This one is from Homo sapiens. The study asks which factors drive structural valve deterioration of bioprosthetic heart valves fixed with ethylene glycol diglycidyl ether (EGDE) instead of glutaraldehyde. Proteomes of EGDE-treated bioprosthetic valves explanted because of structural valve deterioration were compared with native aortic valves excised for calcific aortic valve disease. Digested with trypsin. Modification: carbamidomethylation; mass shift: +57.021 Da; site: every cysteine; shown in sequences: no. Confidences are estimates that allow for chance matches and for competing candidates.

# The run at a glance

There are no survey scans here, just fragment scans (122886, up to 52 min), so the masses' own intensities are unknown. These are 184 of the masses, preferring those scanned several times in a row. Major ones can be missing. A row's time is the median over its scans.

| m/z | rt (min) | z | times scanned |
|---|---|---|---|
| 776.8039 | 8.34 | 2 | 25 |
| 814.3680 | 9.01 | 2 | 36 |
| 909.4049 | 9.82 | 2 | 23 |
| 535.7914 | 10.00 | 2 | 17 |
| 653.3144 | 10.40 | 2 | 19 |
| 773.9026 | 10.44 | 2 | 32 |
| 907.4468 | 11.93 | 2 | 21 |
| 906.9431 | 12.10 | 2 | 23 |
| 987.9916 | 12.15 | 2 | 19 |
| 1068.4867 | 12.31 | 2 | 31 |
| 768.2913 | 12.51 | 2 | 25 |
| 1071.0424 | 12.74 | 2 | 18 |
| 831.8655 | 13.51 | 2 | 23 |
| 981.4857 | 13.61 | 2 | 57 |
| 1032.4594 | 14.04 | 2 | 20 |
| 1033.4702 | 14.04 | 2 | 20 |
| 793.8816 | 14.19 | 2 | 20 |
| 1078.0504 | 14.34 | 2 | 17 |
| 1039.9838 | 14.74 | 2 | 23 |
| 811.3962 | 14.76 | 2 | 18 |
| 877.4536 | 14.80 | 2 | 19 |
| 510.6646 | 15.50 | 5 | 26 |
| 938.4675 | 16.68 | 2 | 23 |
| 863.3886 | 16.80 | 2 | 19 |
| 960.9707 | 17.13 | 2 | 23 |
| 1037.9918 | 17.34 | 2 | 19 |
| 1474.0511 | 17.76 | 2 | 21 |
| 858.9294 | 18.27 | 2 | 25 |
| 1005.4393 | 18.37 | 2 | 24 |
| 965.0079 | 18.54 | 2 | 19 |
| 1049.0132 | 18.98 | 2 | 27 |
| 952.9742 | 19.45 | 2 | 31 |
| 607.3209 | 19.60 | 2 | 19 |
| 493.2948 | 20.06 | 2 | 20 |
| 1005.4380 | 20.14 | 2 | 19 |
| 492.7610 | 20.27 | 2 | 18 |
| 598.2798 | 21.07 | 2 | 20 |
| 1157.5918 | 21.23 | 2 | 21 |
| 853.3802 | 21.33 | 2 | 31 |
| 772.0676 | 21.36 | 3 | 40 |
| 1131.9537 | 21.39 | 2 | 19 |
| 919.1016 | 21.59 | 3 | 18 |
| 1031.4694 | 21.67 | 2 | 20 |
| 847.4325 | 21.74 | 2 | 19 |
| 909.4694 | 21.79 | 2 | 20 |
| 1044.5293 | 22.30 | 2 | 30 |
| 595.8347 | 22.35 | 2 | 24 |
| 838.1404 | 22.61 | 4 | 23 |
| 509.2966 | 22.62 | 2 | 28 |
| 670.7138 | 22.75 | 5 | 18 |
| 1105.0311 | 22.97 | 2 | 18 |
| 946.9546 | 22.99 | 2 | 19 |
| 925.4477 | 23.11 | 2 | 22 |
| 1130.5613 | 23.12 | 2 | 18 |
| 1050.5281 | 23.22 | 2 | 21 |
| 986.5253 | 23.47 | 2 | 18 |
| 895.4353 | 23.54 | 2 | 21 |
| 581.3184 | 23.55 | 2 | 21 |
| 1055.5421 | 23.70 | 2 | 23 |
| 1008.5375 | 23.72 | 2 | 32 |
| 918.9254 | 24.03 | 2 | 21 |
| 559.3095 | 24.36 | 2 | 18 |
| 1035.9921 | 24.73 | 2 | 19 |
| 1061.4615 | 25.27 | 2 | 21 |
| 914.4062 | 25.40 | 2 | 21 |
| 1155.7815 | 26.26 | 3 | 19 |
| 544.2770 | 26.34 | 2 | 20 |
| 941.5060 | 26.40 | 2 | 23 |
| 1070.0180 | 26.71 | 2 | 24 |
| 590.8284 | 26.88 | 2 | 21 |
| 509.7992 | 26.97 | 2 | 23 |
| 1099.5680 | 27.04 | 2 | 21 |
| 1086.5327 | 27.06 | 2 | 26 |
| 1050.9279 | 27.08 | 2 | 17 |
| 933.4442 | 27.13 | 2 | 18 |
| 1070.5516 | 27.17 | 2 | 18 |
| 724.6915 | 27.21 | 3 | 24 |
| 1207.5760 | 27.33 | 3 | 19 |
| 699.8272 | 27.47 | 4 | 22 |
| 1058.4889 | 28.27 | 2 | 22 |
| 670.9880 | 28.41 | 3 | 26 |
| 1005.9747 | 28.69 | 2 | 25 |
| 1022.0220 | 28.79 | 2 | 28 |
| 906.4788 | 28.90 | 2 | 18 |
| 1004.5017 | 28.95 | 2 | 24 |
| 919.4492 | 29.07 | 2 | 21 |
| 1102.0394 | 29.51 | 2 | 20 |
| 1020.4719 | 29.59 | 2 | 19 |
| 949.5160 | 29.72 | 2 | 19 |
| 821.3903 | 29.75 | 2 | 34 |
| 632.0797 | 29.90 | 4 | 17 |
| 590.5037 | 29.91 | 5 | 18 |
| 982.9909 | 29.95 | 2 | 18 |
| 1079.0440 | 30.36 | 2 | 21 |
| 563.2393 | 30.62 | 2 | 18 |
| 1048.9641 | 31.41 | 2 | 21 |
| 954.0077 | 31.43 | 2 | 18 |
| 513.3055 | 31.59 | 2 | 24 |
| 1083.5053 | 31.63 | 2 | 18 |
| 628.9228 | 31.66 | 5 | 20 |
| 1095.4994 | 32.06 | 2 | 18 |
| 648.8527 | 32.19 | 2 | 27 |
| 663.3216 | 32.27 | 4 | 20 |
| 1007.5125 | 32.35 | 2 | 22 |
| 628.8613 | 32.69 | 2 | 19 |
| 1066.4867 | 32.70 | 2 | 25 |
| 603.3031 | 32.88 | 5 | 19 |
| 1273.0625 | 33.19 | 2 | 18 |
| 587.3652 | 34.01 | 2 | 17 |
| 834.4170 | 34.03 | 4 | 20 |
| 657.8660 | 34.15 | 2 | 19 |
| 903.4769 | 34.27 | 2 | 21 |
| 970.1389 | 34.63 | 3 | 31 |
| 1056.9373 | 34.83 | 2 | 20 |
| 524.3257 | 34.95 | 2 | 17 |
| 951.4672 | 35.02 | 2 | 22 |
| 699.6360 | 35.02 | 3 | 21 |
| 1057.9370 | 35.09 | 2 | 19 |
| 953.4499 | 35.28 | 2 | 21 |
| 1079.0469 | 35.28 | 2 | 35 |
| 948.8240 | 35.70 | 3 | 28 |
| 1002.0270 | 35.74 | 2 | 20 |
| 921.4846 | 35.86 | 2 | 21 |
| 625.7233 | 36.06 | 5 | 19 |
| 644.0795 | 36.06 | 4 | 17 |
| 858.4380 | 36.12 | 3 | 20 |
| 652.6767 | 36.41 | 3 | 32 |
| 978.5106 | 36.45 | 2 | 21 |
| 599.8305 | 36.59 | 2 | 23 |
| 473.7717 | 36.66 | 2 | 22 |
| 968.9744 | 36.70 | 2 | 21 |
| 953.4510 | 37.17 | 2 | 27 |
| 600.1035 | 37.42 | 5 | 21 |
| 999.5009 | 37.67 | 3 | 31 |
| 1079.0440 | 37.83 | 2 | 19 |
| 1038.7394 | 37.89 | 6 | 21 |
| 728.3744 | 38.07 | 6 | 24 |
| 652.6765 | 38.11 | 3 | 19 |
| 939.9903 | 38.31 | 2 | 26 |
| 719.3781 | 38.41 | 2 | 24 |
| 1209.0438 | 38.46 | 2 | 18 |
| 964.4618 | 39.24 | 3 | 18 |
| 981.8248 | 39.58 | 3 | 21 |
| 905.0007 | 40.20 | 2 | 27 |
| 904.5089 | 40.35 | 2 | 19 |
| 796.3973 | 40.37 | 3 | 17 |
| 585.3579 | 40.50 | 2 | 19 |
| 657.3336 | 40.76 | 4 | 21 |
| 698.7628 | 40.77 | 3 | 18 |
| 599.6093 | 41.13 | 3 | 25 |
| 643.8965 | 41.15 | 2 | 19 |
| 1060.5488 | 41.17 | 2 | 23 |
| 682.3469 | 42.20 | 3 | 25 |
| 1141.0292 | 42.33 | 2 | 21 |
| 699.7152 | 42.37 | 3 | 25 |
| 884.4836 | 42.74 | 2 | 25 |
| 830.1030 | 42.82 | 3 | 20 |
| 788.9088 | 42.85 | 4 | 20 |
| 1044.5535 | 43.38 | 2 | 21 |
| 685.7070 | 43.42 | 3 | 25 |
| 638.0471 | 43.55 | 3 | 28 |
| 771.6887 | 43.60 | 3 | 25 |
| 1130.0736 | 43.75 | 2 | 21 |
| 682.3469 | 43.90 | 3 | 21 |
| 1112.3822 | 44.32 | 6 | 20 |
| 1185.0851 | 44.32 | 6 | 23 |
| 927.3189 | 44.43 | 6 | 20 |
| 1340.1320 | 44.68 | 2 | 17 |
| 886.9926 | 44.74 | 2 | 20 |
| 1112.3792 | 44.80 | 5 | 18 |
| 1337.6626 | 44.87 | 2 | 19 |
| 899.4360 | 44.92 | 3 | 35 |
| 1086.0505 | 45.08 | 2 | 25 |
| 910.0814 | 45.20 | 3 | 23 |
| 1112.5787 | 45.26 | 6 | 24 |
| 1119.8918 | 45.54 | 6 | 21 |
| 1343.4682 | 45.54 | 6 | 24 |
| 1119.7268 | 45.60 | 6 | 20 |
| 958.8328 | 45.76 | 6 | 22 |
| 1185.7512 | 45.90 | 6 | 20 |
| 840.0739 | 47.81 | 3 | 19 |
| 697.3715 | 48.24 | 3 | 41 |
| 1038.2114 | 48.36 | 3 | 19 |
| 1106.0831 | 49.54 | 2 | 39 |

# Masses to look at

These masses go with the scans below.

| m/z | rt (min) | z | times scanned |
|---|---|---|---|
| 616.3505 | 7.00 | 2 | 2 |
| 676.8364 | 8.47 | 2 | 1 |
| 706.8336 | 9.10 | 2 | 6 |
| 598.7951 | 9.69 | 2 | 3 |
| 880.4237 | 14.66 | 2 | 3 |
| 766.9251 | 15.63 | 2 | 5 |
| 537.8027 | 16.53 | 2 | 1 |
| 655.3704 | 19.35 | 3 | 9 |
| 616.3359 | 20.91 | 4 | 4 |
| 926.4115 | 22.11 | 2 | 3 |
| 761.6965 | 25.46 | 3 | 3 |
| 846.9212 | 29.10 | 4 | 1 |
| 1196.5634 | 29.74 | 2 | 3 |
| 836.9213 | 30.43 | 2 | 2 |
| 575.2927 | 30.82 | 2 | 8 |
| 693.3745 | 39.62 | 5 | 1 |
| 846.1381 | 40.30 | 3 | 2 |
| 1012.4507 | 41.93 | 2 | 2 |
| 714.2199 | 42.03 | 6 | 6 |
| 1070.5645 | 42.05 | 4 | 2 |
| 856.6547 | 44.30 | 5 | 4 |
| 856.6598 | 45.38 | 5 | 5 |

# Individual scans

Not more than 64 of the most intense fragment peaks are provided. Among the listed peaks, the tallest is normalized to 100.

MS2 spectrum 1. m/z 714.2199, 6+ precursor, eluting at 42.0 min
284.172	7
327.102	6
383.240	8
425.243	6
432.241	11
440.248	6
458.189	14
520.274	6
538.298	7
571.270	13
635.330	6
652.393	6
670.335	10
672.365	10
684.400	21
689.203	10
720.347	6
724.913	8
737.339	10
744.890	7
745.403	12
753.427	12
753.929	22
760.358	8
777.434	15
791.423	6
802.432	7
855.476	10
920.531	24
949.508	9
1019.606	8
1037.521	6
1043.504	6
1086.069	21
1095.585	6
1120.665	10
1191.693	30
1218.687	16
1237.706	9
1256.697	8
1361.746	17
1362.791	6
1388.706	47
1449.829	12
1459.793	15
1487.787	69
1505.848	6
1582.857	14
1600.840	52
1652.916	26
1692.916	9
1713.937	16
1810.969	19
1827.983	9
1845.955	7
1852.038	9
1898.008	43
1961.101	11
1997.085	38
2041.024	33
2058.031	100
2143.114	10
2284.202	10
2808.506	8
Rank 1: MTDKNFLGRPVEVLLNDDLIVSTGFGSGLATVHVTTVVHK (0.99)
Assigned peaks: 284.172: y2, 383.240: y3, 684.400: y6, 920.531: y8, 1019.606: y9, 1120.665: y10, 1191.693: y11, 724.913: y14++, 1505.848: y15, 753.427: y15++, 1652.916: y16, 855.476: y17++, 1810.969: y18, 1898.008: y19, 949.508: y19++, 1997.085: y20, 737.339: b6, 1388.706: b12, 1487.787: b13, 1600.840: b14, 1713.937: b15, 1827.983: b16, 2058.031: b18, 1086.069: b19++, 2284.202: b20, 1692.916: y17-NH3, 1582.857: b14-H2O, 2041.024: b18-NH3, 425.243: internal PVEV, 458.189: internal LNDD, 753.929: y15++ 13C

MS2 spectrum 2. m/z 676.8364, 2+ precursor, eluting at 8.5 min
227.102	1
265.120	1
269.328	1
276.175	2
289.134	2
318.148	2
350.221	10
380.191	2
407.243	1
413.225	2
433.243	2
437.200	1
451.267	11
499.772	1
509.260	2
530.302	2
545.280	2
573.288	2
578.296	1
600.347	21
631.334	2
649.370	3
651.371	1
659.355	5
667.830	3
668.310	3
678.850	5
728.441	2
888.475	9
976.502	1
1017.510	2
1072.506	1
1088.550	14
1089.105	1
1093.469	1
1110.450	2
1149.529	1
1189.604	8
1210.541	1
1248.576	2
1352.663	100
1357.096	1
Rank 1: YTAECKPQVTR (0.99)
Assigned peaks: 600.347: y5, 728.441: y6, 888.475: y7, 1017.510: y8, 509.260: y8++, 1088.550: y9, 1189.604: y10, 265.120: b2, 318.148: b3-H2O, 667.830: precursor-H2O++, 1352.663: precursor

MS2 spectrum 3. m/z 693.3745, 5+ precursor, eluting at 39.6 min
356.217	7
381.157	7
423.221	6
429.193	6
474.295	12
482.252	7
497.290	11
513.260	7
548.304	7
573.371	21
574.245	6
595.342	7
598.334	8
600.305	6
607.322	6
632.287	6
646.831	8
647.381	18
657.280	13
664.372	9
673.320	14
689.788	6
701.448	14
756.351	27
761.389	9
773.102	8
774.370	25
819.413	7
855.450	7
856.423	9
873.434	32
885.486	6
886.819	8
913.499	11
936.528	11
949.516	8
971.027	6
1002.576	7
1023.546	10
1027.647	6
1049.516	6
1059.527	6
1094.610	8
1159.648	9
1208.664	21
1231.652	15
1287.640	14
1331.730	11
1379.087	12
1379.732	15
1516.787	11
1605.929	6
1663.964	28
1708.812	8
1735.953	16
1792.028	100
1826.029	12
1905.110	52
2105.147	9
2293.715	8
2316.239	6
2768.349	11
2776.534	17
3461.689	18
Rank 1: EKAGFSWIEVTFKNPLVWVHASPEHVVVTR (0.90)
Assigned peaks: 474.295: y4, 573.371: y5, 936.528: y8, 1023.546: y9, 1094.610: y10, 1231.652: y11, 1516.787: y13, 1826.029: y16, 913.499: y16++, 2316.239: y20, 819.413: b14++, 607.322: y11-H2O++

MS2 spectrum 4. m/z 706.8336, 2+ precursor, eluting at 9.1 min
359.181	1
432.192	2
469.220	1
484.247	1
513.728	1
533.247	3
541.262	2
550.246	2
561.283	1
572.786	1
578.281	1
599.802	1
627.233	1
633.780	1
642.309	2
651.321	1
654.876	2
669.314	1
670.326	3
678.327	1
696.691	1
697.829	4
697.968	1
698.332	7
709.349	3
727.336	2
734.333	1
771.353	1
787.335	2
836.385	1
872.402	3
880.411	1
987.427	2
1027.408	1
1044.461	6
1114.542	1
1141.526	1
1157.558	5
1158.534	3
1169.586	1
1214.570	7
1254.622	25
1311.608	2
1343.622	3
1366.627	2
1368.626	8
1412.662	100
Rank 1: no confident match

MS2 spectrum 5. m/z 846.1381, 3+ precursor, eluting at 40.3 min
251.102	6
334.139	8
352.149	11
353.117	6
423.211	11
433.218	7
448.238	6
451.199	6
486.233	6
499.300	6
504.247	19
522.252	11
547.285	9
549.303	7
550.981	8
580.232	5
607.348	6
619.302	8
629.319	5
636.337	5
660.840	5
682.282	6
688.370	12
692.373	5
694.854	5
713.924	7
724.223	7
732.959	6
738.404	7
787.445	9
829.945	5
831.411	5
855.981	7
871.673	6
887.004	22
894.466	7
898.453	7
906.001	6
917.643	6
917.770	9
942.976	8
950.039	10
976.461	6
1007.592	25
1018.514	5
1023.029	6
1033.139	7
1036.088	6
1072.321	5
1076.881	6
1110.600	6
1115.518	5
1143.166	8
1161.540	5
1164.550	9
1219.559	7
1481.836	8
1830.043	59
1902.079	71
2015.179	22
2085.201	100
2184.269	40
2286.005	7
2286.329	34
Rank 1: SYTVAIAGYALAQMGRLKGPLLN[+0.9840]K (0.30); else SYTVAIAGYALAQMGRLKGPLLNK isolated at M+1 (0.20); else SYTVAIAGYALAQ[+0.9840]MGRLKGPLLNK (0.05); else none of these (0.45)
Assigned peaks, taking the likeliest candidate: 713.924: y13++, 1902.079: y18, 2015.179: y19, 2286.329: y22, 251.102: b2, 352.149: b3, 522.252: b5, 1110.600: b11, 334.139: b3-H2O, 433.218: b4-H2O, 504.247: b5-H2O, 688.370: b7-H2O

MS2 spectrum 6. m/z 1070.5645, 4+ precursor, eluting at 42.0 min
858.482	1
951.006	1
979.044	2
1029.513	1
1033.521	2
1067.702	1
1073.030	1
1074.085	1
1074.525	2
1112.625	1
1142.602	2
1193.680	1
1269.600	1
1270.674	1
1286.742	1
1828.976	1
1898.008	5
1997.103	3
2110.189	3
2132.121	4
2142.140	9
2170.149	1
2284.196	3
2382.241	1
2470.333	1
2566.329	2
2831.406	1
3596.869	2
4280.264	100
Rank 1: M[+15.9949]TDKNFLGRPVEVLLN[-17.0265]DDLIVSTGFGSGLATVHVTTVVHK (0.15); else M[+15.9949]TDKN[-17.0265]FLGRPVEVLLNDDLIVSTGFGSGLATVHVTTVVHK (0.15); else none of these (0.70)
Assigned peaks, taking the likeliest candidate: 1898.008: y19, 1997.103: y20, 2110.189: y21, 2382.241: b21, 2831.406: b26, 1286.742: y12-H2O, 1828.976: y35-NH3++

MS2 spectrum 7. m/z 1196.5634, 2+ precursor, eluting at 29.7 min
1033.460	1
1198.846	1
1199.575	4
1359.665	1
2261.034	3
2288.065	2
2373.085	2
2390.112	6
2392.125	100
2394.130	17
Rank 1: TPCTVSCNIPVVSGKECEEII (0.60); else none of these (0.40)
Assigned peaks: 1359.665: y12, 1033.460: b9, 2261.034: b20, 2392.125: precursor

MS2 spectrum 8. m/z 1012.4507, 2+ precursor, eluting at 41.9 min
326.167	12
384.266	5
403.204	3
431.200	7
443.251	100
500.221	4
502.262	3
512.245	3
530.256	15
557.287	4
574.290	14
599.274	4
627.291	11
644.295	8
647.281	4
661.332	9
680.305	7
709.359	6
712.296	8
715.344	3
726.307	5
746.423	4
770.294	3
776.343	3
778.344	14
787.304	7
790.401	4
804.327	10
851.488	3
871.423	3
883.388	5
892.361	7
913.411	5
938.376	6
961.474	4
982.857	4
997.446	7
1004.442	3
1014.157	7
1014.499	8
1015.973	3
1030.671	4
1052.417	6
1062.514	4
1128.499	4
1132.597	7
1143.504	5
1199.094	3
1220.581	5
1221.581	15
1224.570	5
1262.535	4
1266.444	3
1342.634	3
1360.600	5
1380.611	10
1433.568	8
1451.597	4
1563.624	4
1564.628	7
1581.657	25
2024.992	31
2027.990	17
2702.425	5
Rank 1: TNTNVNCPIECFMPLDV (0.90)
Assigned peaks: 443.251: y4, 574.290: y5, 1220.581: y10, 1380.611: y11, 530.256: b5, 644.295: b6, 804.327: b7, 1143.504: b10, 1581.657: b13, 512.245: b5-H2O, 787.304: b7-NH3, 883.388: b8-H2O, 997.446: b9-NH3, 1433.568: b12-NH3, 1563.624: b13-H2O, 1564.628: b13-NH3, 502.262: a5, 647.281: internal PIECF

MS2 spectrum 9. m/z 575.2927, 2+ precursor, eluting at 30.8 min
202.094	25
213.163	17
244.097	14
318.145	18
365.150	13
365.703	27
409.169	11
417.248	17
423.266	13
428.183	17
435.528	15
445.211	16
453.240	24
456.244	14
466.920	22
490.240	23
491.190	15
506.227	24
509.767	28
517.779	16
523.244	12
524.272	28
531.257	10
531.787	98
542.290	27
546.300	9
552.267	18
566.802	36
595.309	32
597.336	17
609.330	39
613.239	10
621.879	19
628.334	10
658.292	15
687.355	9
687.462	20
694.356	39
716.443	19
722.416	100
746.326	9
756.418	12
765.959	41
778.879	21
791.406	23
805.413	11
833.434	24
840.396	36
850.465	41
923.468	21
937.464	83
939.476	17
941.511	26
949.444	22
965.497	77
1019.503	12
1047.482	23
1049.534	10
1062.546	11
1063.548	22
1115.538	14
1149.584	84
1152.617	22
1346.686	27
Rank 1: SPDQLADLYK (0.99)
Assigned peaks: 423.266: y3, 609.330: y5, 722.416: y6, 850.465: y7, 965.497: y8, 1062.546: y9, 531.787: y9++, 428.183: b4, 840.396: b8, 833.434: y7-NH3, 523.244: b5-H2O, 1149.584: precursor

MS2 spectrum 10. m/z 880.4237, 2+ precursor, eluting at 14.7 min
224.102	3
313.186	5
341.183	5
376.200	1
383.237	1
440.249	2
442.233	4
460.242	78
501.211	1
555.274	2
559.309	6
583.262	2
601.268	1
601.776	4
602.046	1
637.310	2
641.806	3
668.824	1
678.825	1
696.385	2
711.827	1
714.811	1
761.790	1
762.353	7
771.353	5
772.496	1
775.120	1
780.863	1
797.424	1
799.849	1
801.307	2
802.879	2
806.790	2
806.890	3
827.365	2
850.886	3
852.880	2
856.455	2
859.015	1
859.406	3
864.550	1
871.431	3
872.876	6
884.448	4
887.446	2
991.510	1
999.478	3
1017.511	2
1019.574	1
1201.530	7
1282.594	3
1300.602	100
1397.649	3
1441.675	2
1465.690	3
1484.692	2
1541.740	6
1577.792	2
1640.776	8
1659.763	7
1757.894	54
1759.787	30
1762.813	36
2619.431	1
Rank 1: VTTVASHTSDSDVPSGVT (0.99)
Assigned peaks: 460.242: y5, 559.309: b6, 797.424: b8, 884.448: b9, 999.478: b10, 1201.530: b12, 601.268: b12++, 1300.602: b13, 1397.649: b14, 1484.692: b15, 771.353: b16++, 1640.776: b17, 442.233: y5-H2O, 1282.594: b13-H2O, 641.806: b13-H2O++, 762.353: b16-H2O++, 856.455: a9, 871.431: precursor-H2O++, 341.183: internal VPSG

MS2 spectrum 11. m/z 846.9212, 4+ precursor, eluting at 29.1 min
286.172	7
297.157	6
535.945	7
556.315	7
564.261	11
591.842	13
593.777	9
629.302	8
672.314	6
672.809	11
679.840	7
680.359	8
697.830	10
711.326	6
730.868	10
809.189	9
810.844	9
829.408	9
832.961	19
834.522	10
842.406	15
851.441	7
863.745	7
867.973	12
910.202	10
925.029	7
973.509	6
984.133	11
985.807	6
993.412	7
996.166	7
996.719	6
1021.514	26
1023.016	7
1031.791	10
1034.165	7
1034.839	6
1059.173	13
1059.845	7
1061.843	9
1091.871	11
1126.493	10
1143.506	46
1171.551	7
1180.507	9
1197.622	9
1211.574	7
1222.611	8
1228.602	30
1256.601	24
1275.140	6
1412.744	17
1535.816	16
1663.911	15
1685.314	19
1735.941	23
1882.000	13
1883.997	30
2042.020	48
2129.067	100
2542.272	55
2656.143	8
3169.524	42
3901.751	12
Rank 1: LTAMATHSESNLSCFAQEDIAICRPHLAIK (0.90)
Assigned peaks: 834.522: y7, 1535.816: y13, 1663.911: y14, 867.973: y15++, 1882.000: y16, 2042.020: y17, 1021.514: y17++, 2129.067: y18, 286.172: b3, 1143.506: b11, 1256.601: b12, 672.314: b13++, 1126.493: b11-NH3, 1228.602: a12, 842.406: precursor-H2O++++

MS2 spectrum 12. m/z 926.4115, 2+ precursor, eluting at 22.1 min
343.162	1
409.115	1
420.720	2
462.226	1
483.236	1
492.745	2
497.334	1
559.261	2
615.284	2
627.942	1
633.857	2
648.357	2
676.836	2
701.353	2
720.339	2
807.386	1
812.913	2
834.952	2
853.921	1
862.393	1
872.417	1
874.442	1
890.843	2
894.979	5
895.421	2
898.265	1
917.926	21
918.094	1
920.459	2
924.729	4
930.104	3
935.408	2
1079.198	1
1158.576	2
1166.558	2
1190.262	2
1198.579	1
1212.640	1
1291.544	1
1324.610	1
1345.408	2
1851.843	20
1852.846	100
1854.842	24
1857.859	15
Rank 1: no confident match

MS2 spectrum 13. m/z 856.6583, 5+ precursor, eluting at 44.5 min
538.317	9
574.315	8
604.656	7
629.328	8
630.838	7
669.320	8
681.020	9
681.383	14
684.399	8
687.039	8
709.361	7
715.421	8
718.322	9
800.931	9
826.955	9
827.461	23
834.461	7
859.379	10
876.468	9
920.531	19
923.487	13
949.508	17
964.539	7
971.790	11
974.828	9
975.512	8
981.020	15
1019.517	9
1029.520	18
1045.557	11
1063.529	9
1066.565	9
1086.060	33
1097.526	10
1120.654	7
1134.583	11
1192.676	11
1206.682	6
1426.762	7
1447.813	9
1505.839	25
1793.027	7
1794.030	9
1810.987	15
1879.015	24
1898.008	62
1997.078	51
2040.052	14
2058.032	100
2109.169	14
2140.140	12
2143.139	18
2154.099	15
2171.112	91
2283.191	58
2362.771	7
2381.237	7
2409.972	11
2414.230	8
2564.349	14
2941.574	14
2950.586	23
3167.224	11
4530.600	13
Rank 1: M[+15.9949]TDKNFLGRPVEVLLN[-17.0265]DDLIVSTGFGSGLATVHVTTVVHK (0.15); else M[+15.9949]TDKN[-17.0265]FLGRPVEVLLNDDLIVSTGFGSGLATVHVTTVVHK (0.15); else none of these (0.70)
Assigned peaks, taking the likeliest candidate: 684.399: y6, 920.531: y8, 1120.654: y10, 1505.839: y15, 826.955: y16++, 1810.987: y18, 1898.008: y19, 949.508: y19++, 1997.078: y20, 2283.191: b20, 876.468: b24+++, 629.328: b11-H2O++, 2058.032: b39-H2O++

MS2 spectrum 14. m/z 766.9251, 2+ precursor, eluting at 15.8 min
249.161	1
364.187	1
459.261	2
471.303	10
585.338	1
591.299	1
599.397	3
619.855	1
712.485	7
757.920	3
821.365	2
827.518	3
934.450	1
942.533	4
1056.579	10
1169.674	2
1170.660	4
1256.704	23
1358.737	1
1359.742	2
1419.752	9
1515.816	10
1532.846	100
Rank 1: unknown

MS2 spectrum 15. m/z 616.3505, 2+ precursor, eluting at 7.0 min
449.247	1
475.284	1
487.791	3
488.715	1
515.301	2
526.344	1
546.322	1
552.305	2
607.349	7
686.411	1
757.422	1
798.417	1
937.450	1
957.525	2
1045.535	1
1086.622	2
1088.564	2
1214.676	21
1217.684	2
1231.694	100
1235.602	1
Rank 1: QRLKCASLQK (0.90)
Assigned peaks: 475.284: y4, 546.322: y5, 526.344: b4, 957.525: b8, 1231.694: precursor

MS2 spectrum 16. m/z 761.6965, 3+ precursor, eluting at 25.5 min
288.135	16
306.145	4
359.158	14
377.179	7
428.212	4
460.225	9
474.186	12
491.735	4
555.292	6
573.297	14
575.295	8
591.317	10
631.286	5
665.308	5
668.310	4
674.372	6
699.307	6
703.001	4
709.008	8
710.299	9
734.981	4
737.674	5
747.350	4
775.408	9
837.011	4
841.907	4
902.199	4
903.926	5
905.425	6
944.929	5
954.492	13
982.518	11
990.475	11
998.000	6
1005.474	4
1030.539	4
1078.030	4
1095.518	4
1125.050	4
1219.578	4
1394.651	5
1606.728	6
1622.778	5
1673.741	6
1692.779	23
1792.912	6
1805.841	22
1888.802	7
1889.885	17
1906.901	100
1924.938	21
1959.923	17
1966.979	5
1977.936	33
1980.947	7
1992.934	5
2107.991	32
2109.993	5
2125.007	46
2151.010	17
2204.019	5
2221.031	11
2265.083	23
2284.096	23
Rank 1: GTFATLSELHCDKLHVDPEN (0.90)
Assigned peaks: 359.158: y3, 474.186: y4, 710.299: y6, 1692.779: y14, 1805.841: y15, 1906.901: y16, 1977.936: y17, 2125.007: y18, 709.008: y18+++, 306.145: b3, 377.179: b4, 591.317: b6, 1924.938: b17, 2151.010: b19, 1889.885: y16-NH3, 944.929: y16-H2O++, 1959.923: y17-H2O, 2107.991: y18-NH3, 288.135: b3-H2O, 460.225: b5-H2O, 573.297: b6-H2O

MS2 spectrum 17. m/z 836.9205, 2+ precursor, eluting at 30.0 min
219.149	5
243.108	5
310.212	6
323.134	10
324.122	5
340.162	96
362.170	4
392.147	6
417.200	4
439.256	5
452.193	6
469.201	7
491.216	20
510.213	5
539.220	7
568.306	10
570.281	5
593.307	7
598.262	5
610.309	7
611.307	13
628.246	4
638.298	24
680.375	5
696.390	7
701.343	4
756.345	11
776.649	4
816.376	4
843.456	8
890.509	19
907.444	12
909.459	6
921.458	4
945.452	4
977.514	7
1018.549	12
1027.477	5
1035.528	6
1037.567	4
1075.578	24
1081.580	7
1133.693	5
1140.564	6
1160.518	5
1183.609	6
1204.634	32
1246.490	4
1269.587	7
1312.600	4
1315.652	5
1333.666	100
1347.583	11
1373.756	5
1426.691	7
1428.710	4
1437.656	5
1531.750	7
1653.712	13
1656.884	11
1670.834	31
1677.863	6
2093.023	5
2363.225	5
Rank 1: unassigned

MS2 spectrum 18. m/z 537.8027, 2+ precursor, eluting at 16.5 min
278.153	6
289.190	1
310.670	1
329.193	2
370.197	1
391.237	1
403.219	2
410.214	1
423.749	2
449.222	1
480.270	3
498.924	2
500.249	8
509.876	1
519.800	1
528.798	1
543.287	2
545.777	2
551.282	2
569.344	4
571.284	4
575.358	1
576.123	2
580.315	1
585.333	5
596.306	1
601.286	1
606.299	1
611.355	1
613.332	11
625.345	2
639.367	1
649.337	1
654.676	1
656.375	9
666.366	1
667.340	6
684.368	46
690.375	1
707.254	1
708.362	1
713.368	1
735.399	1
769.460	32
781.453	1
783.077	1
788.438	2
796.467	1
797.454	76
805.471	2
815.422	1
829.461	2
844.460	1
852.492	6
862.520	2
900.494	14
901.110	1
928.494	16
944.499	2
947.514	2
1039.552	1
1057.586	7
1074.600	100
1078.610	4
Rank 1: LDRDIALMK (0.99)
Assigned peaks: 278.153: y2, 391.237: y3, 575.358: y5, 423.749: y7++, 500.249: b4, 613.332: b5, 684.368: b6, 797.454: b7, 928.494: b8, 829.461: y7-NH3, 944.499: y8-NH3, 596.306: b5-NH3, 666.366: b6-H2O, 667.340: b6-NH3, 585.333: a5, 656.375: a6, 769.460: a7, 900.494: a8, 528.798: precursor-H2O++, 1074.600: precursor

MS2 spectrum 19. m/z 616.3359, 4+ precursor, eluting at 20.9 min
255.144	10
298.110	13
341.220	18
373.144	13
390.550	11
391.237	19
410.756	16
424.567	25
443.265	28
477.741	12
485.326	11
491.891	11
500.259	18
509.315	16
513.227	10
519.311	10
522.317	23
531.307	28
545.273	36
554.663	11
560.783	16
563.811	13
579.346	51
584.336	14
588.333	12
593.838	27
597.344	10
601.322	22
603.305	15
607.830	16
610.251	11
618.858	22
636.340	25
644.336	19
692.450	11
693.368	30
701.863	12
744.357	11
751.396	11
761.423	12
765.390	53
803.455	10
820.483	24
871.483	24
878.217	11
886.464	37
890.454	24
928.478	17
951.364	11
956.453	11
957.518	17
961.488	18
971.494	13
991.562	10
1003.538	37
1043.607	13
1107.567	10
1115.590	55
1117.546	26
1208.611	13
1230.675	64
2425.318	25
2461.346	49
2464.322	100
Rank 1: HRPRPYPPNVGEEIQIGHIPR (0.90)
Assigned peaks: 522.317: y4, 579.346: y5, 820.483: y7, 1115.590: b9, 607.830: b10++, 636.340: b11++, 424.567: b11+++, 765.390: b13++, 693.368: b18+++, 255.144: y2-NH3, 803.455: y7-NH3, 1230.675: y11-H2O

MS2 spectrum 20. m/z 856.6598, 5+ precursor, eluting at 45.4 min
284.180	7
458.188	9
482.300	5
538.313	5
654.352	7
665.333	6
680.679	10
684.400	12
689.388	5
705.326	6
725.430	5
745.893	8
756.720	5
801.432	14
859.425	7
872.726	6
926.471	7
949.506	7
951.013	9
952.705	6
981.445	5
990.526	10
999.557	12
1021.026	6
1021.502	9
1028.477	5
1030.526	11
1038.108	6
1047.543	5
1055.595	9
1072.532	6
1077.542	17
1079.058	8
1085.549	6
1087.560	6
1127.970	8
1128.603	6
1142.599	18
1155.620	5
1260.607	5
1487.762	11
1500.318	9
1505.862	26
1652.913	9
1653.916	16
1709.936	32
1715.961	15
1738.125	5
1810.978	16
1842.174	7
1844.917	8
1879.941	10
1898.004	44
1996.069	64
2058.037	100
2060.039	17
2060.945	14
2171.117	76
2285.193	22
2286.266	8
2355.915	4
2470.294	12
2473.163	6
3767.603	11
Rank 1: M[+15.9949]TDKN[-17.0265]FLGRPVEVLLNDDLIVSTGFGSGLATVHVTTVVHK (0.20); else M[+15.9949]TDKNFLGRPVEVLLN[-17.0265]DDLIVSTGFGSGLATVHVTTVVHK (0.10); else none of these (0.70)
Assigned peaks, taking the likeliest candidate: 482.300: y4, 684.400: y6, 1505.862: y15, 1652.913: y16, 1709.936: y17, 1810.978: y18, 1898.004: y19, 949.506: y19++, 1055.595: y21++, 1715.961: y33++, 1085.549: b19++, 1087.560: b31+++, 990.526: y20-NH3++, 2058.037: b39-H2O++, 458.188: internal LNDD, 1653.916: y16 13C

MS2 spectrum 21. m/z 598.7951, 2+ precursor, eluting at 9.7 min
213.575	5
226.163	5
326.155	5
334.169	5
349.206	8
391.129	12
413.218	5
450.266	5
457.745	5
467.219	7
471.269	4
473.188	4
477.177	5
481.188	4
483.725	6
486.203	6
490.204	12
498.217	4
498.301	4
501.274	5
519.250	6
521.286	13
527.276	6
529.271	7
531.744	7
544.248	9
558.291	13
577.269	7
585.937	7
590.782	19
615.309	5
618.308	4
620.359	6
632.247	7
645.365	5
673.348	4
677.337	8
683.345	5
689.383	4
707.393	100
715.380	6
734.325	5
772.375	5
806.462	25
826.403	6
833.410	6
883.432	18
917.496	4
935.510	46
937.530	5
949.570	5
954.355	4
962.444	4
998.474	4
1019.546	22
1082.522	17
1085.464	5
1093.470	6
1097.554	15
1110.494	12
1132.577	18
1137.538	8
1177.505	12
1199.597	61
Rank 1: NM[+15.9949]EVSVATTTK (0.99)
Assigned peaks: 349.206: y3, 521.286: y5, 620.359: y6, 707.393: y7, 806.462: y8, 935.510: y9, 1082.522: y10, 391.129: b3, 490.204: b4, 689.383: y7-H2O, 917.496: y9-H2O

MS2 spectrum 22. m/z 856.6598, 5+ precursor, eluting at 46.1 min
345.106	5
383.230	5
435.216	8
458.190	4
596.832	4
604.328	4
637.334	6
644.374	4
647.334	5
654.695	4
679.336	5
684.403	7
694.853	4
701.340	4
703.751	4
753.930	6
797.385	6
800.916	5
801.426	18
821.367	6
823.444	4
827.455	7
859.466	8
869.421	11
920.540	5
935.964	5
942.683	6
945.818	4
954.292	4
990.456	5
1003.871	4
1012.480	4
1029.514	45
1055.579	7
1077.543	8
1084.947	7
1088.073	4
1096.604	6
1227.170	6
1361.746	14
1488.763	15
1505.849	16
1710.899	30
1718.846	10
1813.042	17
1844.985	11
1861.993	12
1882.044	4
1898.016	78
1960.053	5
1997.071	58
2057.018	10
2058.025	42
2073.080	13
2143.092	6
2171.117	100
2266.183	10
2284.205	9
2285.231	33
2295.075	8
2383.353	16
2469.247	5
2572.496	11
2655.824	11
Rank 1: M[+15.9949]TDKNFLGRPVEVLLN[-17.0265]DDLIVSTGFGSGLATVHVTTVVHK (0.15); else M[+15.9949]TDKN[-17.0265]FLGRPVEVLLNDDLIVSTGFGSGLATVHVTTVVHK (0.15); else none of these (0.70)
Assigned peaks, taking the likeliest candidate: 684.403: y6, 920.540: y8, 1505.849: y15, 604.328: y18+++, 1898.016: y19, 1997.071: y20, 1055.579: y21++, 1227.170: y24++, 2057.018: b18, 2469.247: b22, 383.230: y7-H2O++, 644.374: y12-NH3++, 2266.183: b20-NH3

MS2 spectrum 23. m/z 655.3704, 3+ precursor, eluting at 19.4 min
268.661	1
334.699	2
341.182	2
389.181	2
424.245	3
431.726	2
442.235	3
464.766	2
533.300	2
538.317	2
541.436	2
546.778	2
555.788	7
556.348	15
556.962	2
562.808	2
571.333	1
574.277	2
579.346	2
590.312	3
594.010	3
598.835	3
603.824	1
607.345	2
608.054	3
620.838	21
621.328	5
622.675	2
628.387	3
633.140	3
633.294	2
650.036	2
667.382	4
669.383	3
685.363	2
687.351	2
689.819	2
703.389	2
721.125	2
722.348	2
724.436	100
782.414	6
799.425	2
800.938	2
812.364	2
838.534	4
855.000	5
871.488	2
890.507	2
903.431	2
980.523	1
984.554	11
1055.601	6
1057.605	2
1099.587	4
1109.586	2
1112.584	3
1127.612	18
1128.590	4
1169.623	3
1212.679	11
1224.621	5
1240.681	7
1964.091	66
Rank 1: ANAGKPKDPTFIPAPIQAK (0.90)
Assigned peaks: 556.348: y5, 724.436: y7, 442.235: b5, 667.382: b7, 782.414: b8, 980.523: b10, 1240.681: b12, 620.838: b12++, 431.726: b9-NH3++, 1109.586: b11-H2O, 555.788: b11-NH3++, 800.938: b16-H2O++, 1212.679: a12, 1964.091: precursor, 341.182: internal PKD

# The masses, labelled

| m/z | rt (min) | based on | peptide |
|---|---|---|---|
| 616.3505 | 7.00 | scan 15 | QRLKCASLQK |
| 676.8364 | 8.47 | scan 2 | YTAECKPQVTR |
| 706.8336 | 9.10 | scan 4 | unlabelled |
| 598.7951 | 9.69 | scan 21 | NM[+15.9949]EVSVATTTK |
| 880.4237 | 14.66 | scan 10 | VTTVASHTSDSDVPSGVT |
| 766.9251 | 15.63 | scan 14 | unlabelled |
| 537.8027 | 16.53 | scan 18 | LDRDIALMK |
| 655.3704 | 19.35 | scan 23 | ANAGKPKDPTFIPAPIQAK |
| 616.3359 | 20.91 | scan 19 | HRPRPYPPNVGEEIQIGHIPR |
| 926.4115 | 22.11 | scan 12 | unlabelled |
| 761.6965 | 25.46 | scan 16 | GTFATLSELHCDKLHVDPEN |
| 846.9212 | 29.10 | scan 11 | LTAMATHSESNLSCFAQEDIAICRPHLAIK |
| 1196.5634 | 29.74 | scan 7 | TPCTVSCNIPVVSGKECEEII (uncertain) |
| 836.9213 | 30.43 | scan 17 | unlabelled |
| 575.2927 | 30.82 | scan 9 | SPDQLADLYK |
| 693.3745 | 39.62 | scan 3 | EKAGFSWIEVTFKNPLVWVHASPEHVVVTR |
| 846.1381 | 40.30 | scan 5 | SYTVAIAGYALAQMGRLKGPLLN[+0.9840]K (only a guess) |
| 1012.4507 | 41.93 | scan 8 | TNTNVNCPIECFMPLDV |
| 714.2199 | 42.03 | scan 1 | MTDKNFLGRPVEVLLNDDLIVSTGFGSGLATVHVTTVVHK |
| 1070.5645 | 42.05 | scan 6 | M[+15.9949]TDKNFLGRPVEVLLN[-17.0265]DDLIVSTGFGSGLATVHVTTVVHK (only a guess) |
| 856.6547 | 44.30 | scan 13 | M[+15.9949]TDKNFLGRPVEVLLN[-17.0265]DDLIVSTGFGSGLATVHVTTVVHK (only a guess) |
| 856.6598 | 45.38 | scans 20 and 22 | M[+15.9949]TDKN[-17.0265]FLGRPVEVLLNDDLIVSTGFGSGLATVHVTTVVHK (only a guess) |